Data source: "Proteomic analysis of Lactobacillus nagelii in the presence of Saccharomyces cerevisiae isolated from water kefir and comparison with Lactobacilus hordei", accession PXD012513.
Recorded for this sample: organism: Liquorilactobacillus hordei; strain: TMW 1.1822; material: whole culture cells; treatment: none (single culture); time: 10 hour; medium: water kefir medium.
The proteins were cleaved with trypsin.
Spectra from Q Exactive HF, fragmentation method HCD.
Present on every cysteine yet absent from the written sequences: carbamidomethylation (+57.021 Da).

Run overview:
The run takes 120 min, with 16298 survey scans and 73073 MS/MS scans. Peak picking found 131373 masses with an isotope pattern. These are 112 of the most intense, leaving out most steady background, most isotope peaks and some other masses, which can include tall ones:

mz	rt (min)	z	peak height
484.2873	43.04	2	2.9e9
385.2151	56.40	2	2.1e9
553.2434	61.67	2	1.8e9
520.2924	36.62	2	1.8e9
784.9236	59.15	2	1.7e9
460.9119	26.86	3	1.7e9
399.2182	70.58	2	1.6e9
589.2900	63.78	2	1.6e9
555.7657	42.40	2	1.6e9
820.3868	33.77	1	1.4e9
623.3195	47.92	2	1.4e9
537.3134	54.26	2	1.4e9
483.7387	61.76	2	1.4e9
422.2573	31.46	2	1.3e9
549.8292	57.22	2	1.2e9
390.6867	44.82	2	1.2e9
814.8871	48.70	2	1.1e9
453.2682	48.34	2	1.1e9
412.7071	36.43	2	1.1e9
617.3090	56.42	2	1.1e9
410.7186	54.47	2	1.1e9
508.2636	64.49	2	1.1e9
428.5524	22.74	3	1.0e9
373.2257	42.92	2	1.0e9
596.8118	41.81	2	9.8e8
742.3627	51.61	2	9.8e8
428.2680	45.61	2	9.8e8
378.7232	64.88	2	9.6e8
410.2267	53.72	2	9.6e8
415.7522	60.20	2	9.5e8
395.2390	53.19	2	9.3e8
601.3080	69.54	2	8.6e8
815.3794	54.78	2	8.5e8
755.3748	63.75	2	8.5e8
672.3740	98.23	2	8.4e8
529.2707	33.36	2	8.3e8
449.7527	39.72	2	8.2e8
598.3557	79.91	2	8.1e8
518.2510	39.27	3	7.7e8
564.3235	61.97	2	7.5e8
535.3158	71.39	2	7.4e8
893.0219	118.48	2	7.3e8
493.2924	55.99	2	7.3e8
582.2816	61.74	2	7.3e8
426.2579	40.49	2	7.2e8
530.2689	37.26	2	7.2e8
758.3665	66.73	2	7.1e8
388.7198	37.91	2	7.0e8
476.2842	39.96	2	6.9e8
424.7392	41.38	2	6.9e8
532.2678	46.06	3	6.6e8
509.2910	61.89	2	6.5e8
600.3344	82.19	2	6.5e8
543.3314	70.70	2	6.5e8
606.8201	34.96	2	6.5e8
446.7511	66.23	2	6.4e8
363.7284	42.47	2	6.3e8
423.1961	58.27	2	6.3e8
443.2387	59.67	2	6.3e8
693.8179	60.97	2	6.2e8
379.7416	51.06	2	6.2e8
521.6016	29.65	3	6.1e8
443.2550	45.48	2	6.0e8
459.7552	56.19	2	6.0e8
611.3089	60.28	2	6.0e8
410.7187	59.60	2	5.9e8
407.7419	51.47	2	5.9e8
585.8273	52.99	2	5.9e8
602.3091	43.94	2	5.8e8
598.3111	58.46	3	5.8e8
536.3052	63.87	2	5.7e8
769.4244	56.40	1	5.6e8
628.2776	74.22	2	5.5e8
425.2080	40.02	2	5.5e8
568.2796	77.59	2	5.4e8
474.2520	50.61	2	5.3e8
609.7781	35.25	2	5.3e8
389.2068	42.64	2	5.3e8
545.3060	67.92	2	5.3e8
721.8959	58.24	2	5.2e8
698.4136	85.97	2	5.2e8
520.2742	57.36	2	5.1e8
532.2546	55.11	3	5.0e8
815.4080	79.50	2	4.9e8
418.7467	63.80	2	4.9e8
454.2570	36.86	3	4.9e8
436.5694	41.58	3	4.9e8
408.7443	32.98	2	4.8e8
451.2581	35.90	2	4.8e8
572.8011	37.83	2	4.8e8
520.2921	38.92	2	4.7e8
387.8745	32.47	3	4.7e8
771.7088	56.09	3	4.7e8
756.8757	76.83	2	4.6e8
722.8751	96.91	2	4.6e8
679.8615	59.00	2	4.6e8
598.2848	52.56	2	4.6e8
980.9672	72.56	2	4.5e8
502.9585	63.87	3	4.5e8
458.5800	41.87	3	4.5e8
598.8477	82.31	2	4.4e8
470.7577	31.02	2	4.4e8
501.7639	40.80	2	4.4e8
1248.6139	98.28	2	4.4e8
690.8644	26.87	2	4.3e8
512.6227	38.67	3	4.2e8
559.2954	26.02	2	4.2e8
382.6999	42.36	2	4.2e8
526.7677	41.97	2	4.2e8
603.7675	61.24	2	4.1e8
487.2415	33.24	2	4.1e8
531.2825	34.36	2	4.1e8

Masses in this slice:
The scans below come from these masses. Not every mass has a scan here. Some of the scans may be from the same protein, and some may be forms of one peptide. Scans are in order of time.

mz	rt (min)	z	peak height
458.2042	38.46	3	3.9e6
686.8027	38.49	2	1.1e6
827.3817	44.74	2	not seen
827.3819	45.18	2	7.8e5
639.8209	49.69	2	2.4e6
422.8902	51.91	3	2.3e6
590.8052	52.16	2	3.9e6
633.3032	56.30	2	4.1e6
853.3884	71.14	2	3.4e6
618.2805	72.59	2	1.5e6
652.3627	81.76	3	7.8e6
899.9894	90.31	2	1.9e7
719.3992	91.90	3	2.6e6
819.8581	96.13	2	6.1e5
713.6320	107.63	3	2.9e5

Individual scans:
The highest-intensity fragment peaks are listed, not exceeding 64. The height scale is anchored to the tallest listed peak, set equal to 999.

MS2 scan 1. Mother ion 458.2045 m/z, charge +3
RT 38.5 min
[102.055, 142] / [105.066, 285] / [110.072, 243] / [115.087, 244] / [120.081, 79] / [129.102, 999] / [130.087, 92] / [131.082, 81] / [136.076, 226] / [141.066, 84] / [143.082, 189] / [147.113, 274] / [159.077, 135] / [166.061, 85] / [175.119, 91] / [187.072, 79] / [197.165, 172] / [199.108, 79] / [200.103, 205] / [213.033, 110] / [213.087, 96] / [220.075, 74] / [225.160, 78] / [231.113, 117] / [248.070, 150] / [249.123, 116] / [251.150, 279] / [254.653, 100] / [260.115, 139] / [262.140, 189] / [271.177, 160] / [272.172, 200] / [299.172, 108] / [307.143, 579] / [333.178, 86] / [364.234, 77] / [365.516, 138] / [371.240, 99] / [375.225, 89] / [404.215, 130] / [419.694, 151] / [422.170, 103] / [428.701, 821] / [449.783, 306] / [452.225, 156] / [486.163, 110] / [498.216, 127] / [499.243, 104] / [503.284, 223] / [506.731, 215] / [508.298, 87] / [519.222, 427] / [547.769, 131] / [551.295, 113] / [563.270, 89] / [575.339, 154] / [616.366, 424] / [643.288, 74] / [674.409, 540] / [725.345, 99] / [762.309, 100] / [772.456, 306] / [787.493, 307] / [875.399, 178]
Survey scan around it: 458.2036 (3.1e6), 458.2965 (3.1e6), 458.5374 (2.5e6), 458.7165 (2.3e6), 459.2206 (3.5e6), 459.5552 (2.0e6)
Sequence: SCIHLNEPDCK (confidence 99%)
Source protein: Small ribosomal subunit biogenesis GTPase RsgA (rsgA, A0A3Q8CYD8, Liquorilactobacillus hordei)
Ion assignments:
ion	m/z
y1-H2O	129.102
y2	307.143
y4	519.222
y1	147.113
imm. H	110.072
y8(2+)	506.731
y7	875.399
b2	248.070
imm. E	102.055
y4(2+)	260.115
b4	498.216
y3	422.170
y6	762.309
b6	725.345
y1-NH3	130.087
y9(2+)	563.270
internal-IHL	364.234
y10(2+)	643.288
a2	220.075
Probably mixed in: AAGVIVAADK, 2+, precursor 457.77. Ions: b2 143.082, b3 200.103, y2 262.140, b4 299.172, y3 333.178, y4 404.215, y5 503.284, y6 616.366, y8 772.456

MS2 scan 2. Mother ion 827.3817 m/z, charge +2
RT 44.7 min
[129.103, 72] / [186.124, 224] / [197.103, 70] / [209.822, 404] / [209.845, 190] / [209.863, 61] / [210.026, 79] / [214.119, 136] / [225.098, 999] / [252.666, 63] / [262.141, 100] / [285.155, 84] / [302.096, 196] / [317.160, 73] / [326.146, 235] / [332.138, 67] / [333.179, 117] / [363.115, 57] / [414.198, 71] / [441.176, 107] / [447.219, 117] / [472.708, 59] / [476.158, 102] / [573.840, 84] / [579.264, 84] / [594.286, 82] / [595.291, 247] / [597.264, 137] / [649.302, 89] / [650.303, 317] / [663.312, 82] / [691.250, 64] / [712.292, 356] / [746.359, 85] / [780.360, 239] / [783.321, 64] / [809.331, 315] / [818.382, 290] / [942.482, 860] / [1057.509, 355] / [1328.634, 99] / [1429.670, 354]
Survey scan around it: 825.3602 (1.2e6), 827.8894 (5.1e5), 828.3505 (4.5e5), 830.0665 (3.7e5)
Sequence: SHTDGVDPVGTCVGPR (confidence 90%)
Source protein: Transcription termination/antitermination protein NusA (nusA, A0A3Q8CSX9, Liquorilactobacillus hordei)
Ion assignments:
ion	m/z
b2	225.098
y9	942.482
b7	712.292
y10	1057.509
y14	1429.670
b8	809.331
prec-H2O(2+)	818.382
b3	326.146
b6	597.264
b4	441.176
y13	1328.634
y7	746.359
a2	197.103

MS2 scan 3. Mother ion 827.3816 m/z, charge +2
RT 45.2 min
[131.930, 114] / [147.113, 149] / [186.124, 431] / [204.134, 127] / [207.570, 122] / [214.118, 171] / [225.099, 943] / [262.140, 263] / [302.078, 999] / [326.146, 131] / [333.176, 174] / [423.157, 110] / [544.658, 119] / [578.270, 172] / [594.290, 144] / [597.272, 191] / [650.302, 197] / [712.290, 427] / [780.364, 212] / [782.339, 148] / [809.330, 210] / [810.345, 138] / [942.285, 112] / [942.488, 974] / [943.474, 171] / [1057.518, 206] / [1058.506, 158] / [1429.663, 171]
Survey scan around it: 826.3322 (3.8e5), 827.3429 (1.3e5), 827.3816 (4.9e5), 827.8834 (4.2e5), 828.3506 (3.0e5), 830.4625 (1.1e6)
The same precursor as scan 2 and at about the same time. The peaks in common include scan 2's b2, b3, b6, b7, b8, y9, y10 and y14.
Sequence: SHTDGVDPVGTCVGPR (confidence 90%)
Source protein: Transcription termination/antitermination protein NusA (nusA, A0A3Q8CSX9, Liquorilactobacillus hordei)
Ion assignments:
ion	m/z
y9	942.488
b2	225.099
b7	712.290
b8	809.330
y10	1057.518
b6	597.272
y14	1429.663
b3	326.146
b4-H2O	423.157

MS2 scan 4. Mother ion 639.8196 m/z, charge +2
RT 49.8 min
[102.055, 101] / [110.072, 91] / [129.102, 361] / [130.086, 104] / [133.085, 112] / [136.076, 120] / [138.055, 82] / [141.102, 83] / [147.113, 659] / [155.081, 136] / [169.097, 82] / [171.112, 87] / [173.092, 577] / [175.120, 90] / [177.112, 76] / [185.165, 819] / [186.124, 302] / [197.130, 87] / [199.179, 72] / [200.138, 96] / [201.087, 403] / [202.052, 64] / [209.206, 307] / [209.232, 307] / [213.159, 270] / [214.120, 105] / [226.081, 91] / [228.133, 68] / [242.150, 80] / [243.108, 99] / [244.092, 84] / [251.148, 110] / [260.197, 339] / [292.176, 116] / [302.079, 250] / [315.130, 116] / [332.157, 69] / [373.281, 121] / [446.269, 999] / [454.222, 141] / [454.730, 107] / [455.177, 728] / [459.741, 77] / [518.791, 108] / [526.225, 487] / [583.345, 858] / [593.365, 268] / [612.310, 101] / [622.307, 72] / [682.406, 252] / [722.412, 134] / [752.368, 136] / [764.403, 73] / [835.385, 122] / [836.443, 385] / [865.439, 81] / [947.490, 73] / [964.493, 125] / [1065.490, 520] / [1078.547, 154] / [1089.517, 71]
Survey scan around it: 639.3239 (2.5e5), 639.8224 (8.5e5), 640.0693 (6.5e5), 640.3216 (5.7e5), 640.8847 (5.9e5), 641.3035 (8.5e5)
Sequence: AENQNEGYILK (confidence 99%)
Source protein: Small ribosomal subunit biogenesis GTPase RsgA (rsgA, A0A3Q8CYD8, Liquorilactobacillus hordei)
Ion assignments:
ion	m/z
y1	147.113
a2	173.092
b2	201.087
y7	836.443
y1-H2O	129.102
y2	260.197
y5	593.365
y9	1078.547
y6	722.412
y3	373.281
imm. Y	136.076
b3	315.130
y1-NH3	130.086
imm. E	102.055
y8-NH3	947.490

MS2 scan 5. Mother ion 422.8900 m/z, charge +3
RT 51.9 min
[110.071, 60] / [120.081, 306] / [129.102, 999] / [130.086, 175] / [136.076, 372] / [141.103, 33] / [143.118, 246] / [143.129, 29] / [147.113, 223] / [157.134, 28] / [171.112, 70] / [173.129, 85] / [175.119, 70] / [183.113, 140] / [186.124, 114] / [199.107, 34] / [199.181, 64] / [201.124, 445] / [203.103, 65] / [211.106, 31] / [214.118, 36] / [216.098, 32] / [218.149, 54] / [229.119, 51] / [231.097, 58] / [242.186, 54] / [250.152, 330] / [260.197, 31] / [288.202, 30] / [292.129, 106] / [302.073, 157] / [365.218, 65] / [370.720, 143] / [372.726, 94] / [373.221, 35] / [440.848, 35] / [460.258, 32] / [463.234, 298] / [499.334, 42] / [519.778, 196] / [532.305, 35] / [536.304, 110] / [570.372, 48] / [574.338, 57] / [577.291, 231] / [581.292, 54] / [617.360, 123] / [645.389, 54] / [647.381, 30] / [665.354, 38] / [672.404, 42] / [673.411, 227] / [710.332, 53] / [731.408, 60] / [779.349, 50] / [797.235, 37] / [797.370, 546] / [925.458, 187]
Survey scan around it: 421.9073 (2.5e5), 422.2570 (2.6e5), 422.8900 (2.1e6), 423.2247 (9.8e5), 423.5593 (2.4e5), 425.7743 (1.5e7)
Sequence: IDIKSESEFAK (confidence 99%)
Source protein: Transcription termination/antitermination protein NusA (nusA, A0A3Q8CSX9, Liquorilactobacillus hordei)
Ion assignments:
ion	m/z
y1-H2O	129.102
y7	797.370
a2	201.124
imm. F	120.081
y8(2+)	463.234
y10(2+)	577.291
y1	147.113
y9(2+)	519.778
y8	925.458
y1-NH3	130.086
y3(2+)	183.113
y3	365.218
internal-IK	242.186
y5	581.292
y2	218.149
y6	710.332
b2	229.119
y7-H2O	779.349
b2-H2O	211.106

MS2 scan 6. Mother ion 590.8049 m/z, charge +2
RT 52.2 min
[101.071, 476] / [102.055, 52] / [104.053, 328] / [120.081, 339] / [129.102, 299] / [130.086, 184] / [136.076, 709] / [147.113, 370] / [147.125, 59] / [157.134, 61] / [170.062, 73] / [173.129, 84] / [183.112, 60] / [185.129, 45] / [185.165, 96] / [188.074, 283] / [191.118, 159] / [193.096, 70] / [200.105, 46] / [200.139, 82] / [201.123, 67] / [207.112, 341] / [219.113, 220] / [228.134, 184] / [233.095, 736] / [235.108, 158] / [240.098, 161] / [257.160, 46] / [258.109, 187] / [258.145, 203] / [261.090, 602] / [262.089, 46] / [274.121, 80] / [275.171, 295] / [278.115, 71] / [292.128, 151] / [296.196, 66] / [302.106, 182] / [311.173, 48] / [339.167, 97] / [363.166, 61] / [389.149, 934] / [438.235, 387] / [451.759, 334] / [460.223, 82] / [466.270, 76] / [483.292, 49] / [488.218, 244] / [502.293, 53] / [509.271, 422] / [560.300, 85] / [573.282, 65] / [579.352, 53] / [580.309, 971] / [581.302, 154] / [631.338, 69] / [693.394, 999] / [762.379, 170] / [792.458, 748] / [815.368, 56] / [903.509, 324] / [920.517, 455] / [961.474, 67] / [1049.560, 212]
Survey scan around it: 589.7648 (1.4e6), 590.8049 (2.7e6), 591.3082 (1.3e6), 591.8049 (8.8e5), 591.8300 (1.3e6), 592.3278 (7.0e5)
Sequence: MEQVIAAYQK (confidence 99%)
Source protein: Small ribosomal subunit biogenesis GTPase RsgA (rsgA, A0A3Q8CYD8, Liquorilactobacillus hordei)
Ion assignments:
ion	m/z
y6	693.394
y5	580.309
b3	389.149
y7	792.458
a2	233.095
imm. Y	136.076
b2	261.090
imm. Q	101.071
y8	920.517
y4	509.271
y3	438.235
y1	147.113
internal-AY-CO	207.112
imm. M	104.053
y1-H2O	129.102
y2	275.171
b4	488.218
y9	1049.560
y2-NH3	258.145
internal-EQ	258.109
internal-QV	228.134
y1-NH3	130.086
internal-EQ-H2O	240.098
internal-AY	235.108
internal-YQ	292.128
internal-QV-CO	200.139
a4	460.223
internal-IA-CO	157.134
internal-AYQ	363.166
imm. E	102.055
y2-H2O	257.160
internal-IA	185.129

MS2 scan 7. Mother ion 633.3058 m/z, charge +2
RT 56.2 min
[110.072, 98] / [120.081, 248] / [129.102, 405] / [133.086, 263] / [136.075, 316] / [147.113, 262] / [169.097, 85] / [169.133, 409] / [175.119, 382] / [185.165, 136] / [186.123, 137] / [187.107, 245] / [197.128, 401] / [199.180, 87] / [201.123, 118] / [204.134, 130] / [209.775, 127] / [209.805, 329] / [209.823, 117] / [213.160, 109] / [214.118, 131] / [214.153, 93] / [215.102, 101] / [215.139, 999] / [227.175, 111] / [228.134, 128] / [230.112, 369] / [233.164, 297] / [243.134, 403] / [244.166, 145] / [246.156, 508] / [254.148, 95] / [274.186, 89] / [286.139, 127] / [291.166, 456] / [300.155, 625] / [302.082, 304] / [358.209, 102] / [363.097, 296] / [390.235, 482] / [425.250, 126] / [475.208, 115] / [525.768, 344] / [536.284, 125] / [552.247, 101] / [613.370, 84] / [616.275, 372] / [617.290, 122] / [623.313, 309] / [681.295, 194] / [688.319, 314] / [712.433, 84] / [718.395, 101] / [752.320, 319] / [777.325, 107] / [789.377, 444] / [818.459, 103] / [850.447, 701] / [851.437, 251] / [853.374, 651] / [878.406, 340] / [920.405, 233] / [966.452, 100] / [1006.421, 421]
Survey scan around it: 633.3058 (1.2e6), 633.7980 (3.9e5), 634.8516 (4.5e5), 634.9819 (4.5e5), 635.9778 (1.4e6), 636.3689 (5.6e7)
Sequence: ADLLTAEETM(ox)R (confidence 90%)
Source protein: Small ribosomal subunit biogenesis GTPase RsgA (rsgA, A0A3Q8CYD8, Liquorilactobacillus hordei)
Ion assignments:
ion	m/z
y7	853.374
b3	300.155
y7-CH4SO	789.377
y1	175.119
y6	752.320
y5	681.295
y5-CH4SO	617.290
y4	552.247
y8	966.452

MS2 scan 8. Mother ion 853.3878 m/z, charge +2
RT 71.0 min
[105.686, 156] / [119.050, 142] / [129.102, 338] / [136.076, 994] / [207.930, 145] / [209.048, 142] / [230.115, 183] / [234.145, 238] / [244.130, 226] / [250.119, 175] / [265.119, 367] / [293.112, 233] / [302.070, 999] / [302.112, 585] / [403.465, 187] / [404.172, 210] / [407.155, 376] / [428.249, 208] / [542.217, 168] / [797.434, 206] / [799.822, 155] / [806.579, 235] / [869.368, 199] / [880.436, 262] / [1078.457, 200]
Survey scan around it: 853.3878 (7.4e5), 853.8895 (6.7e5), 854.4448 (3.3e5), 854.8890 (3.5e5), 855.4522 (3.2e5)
Sequence: YENYQQFQEEISK (confidence 80%) or anything else (confidence 20%)
Source protein: Small ribosomal subunit biogenesis GTPase RsgA (rsgA, A0A3Q8CYD8, Liquorilactobacillus hordei), if the peptide is right
Ion assignments:
ion	m/z
imm. Y	136.076
b3	407.155
a2	265.119
y1-H2O	129.102
y7	880.436
y2	234.145
b2	293.112

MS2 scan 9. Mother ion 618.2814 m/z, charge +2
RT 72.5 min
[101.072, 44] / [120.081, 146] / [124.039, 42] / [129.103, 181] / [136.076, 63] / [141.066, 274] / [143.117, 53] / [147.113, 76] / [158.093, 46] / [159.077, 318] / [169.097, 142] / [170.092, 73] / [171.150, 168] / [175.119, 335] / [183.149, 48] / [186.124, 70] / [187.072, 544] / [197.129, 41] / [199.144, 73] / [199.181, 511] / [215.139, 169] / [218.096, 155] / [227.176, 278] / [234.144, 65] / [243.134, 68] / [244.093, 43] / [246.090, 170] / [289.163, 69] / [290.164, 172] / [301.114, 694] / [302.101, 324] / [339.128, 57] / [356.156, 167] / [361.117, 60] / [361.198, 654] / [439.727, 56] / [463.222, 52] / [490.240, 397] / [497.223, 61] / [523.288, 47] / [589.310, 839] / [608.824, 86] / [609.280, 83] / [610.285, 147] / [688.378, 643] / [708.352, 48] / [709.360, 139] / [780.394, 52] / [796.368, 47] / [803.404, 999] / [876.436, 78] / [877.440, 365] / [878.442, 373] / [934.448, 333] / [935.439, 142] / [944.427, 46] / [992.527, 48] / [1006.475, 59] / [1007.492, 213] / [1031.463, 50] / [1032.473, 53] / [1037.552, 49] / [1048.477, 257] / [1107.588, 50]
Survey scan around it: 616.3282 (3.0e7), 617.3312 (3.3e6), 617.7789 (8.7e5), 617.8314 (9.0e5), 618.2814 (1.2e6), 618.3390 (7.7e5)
Sequence: GENMDVVEWR via the M+1 peak (confidence 99%)
Source protein: Transcription termination/antitermination protein NusA (nusA, A0A3Q8CSX9, Liquorilactobacillus hordei)
Ion assignments:
ion	m/z
y6	803.404
y4	589.310
b3	301.114
y2	361.198
y5	688.378
b2	187.072
y3	490.240
y1	175.119
y7	934.448
a2	159.077
internal-NM	246.090
internal-VV-CO	171.150
internal-NM-CO	218.096
internal-VV	199.144
internal-NMD	361.117
y8-NH3 iso1	1032.473
y8-NH3	1031.463
y1-NH3	158.093
internal-EN	244.093

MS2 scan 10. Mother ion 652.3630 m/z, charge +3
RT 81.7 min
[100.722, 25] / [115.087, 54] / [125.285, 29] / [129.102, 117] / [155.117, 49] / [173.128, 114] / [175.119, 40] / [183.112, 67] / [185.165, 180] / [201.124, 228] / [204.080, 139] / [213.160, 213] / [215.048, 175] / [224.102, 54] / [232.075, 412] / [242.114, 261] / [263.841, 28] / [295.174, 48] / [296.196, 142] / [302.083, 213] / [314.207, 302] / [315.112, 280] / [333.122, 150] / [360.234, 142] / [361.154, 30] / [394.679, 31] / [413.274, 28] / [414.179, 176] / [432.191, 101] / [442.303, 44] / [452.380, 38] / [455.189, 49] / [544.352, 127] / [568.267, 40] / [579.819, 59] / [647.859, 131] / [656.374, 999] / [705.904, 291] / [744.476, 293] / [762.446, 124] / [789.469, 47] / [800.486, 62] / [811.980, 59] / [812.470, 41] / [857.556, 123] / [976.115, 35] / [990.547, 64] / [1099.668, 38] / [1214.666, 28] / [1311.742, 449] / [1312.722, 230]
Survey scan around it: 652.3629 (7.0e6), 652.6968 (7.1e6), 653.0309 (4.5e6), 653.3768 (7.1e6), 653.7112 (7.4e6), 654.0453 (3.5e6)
Sequence: ACTVIVPDNQLSLAIGKR (confidence 99%)
Source protein: Transcription termination/antitermination protein NusA (nusA, A0A3Q8CSX9, Liquorilactobacillus hordei)
Ion assignments:
ion	m/z
y12(2+)	656.374
y12	1311.742
b2	232.075
internal-TVI	314.207
y7	744.476
y13(2+)	705.904
b3-H2O	315.112
internal-TV	201.124
internal-VI	213.160
internal-VI-CO	185.165
b4-H2O	414.179
b3	333.122
internal-TVI-H2O	296.196
y3	360.234
a2	204.080
y12-NH3(2+)	647.859
y5	544.352
y14(2+)	762.446
y8	857.556
internal-TV-CO	173.128
b4	432.191
internal-TV-H2O	183.112
y15(2+)	811.980
internal-PDNQ	455.189
y1	175.119
y10	1099.668
internal-CTV	361.154
internal-TVIV	413.274
y11	1214.666

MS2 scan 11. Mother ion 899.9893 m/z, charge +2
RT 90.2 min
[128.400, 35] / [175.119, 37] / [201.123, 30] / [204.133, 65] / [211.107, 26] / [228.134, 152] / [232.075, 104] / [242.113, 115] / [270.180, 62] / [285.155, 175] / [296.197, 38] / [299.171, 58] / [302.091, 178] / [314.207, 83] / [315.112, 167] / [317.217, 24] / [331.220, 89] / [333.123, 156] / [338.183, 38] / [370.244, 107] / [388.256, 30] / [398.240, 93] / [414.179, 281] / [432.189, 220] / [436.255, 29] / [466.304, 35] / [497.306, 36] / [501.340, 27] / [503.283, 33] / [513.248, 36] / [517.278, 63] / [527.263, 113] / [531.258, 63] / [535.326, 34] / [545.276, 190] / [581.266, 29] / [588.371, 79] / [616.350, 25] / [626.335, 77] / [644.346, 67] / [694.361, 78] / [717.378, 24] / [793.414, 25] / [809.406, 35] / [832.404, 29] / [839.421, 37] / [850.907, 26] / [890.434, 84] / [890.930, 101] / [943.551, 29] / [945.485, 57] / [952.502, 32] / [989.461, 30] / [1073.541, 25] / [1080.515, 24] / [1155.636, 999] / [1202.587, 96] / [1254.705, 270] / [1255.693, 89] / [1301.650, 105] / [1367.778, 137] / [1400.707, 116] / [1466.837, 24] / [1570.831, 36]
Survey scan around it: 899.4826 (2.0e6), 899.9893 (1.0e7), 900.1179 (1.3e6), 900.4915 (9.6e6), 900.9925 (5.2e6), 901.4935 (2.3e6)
Against scan 10, the neutral mass is about 156.10 Da lighter. The peaks in common include that scan's b2, b3 and b4. Moved by the same mass: scan 10's y3 to 204.133 (y2 here), y5 to 388.256 (y4 here), y7 to 588.371 (y6 here), y10 to 943.551 (y9 here), y12 to 1155.636 (y11 here).
Sequence: ACTVIVPDNQLSLAIGK (confidence 99%)
Source protein: Transcription termination/antitermination protein NusA (nusA, A0A3Q8CSX9, Liquorilactobacillus hordei)
Ion assignments:
ion	m/z
y11	1155.636
b4-H2O	414.179
y12	1254.705
b4	432.189
b5	545.276
b3-H2O	315.112
b3	333.123
y13	1367.778
b5-H2O	527.263
y4-H2O	370.244
b2	232.075
internal-TVI	314.207
y6	588.371
b6-H2O	626.335
b6	644.346
y2	204.133
a5	517.278
internal-TVI-H2O	296.197
y4	388.256
internal-TV	201.123
y9	943.551
y5	501.340
a6	616.350
y14	1466.837
b10-H2O	1080.515
y3	317.217
Probably mixed in: VQGIVVEQLDVDAADVK, 2+, precursor 899.48. Ions: b2 228.134, b3 285.155, b4 398.240, b5 497.306, y5 503.283, y7 717.378, y8 832.404, y9 945.485, y10 1073.541, y11 1202.587, y12 1301.650, y15 1570.831

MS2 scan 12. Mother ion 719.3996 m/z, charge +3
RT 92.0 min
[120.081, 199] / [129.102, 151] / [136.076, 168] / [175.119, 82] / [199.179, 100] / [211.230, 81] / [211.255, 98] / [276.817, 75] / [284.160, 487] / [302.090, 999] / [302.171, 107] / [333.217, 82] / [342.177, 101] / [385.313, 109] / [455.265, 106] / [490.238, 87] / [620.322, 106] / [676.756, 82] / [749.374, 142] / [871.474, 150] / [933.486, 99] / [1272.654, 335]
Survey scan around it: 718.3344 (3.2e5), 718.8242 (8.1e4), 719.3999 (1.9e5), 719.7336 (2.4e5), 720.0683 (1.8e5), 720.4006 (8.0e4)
Sequence: STLLNNLKPELALETGEVSK (confidence 90%)
Source protein: Small ribosomal subunit biogenesis GTPase RsgA (rsgA, A0A3Q8CYD8, Liquorilactobacillus hordei)
Ion assignments:
ion	m/z
b3-H2O	284.160
y12	1272.654
y1-H2O	129.102
y16(2+)	871.474
y7	749.374
b3	302.171
y6	620.322
internal-LLNN	455.265
internal-LNN	342.177
y9	933.486
y3	333.217

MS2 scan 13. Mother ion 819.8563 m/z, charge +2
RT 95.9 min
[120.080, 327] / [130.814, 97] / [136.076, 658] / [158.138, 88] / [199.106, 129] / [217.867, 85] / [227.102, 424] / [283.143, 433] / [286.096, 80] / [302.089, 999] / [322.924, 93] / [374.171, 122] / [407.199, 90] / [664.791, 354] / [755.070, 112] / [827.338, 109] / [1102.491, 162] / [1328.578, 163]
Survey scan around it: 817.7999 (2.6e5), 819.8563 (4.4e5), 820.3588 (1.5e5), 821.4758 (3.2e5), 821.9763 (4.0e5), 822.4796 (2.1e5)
Sequence: YFPEFQNFAMGCK (confidence 80%) or anything else (confidence 20%)
Source protein: Small ribosomal subunit biogenesis GTPase RsgA (rsgA, A0A3Q8CYD8, Liquorilactobacillus hordei), if the peptide is right
Ion assignments:
ion	m/z
imm. Y	136.076
a2	283.143
internal-PE	227.102
y11(2+)	664.791
imm. F	120.080
y11	1328.578
y9	1102.491
internal-PE-CO	199.106
internal-FPE	374.171
y7	827.338

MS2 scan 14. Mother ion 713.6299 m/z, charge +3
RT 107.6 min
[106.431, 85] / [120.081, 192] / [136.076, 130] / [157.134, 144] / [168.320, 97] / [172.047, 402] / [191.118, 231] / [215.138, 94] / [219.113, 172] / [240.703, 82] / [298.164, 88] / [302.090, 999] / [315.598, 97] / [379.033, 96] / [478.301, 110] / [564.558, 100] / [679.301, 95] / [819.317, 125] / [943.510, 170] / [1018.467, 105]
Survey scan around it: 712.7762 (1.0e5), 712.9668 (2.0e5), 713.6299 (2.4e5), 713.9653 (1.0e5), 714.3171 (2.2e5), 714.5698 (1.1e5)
Sequence: not identified

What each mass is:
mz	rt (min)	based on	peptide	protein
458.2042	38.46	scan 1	SCIHLNEPDCK	rsgA
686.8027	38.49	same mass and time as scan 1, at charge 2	SCIHLNEPDCK	rsgA
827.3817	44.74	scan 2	SHTDGVDPVGTCVGPR	nusA
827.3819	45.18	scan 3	SHTDGVDPVGTCVGPR	nusA
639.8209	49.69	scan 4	AENQNEGYILK	rsgA
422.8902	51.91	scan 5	IDIKSESEFAK	nusA
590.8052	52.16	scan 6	MEQVIAAYQK	rsgA
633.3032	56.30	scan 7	ADLLTAEETM(ox)R	rsgA
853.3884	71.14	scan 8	YENYQQFQEEISK (uncertain)	rsgA, if the peptide is right
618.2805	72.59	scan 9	GENMDVVEWR via the M+1 peak	nusA
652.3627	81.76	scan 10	ACTVIVPDNQLSLAIGKR	nusA
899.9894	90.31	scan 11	ACTVIVPDNQLSLAIGK	nusA
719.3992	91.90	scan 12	STLLNNLKPELALETGEVSK	rsgA
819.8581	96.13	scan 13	YFPEFQNFAMGCK (uncertain)	rsgA, if the peptide is right
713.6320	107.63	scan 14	unassigned	-

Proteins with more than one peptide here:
- Scans 1, 4, 6, 7 and 12: 5 peptides of Small ribosomal subunit biogenesis GTPase RsgA (rsgA, A0A3Q8CYD8, Liquorilactobacillus hordei). These scans cover residues 48-58, 114-134, 169-188 and 247-257 of its 291 residues. Scans 8 and 13 may belong here too.
- Scans 2, 3, 5, 9, 10 and 11: 5 peptides of Transcription termination/antitermination protein NusA (nusA, A0A3Q8CSX9, Liquorilactobacillus hordei). These scans cover residues 239-254, 267-276, 304-321 and 336-346 of its 361 residues.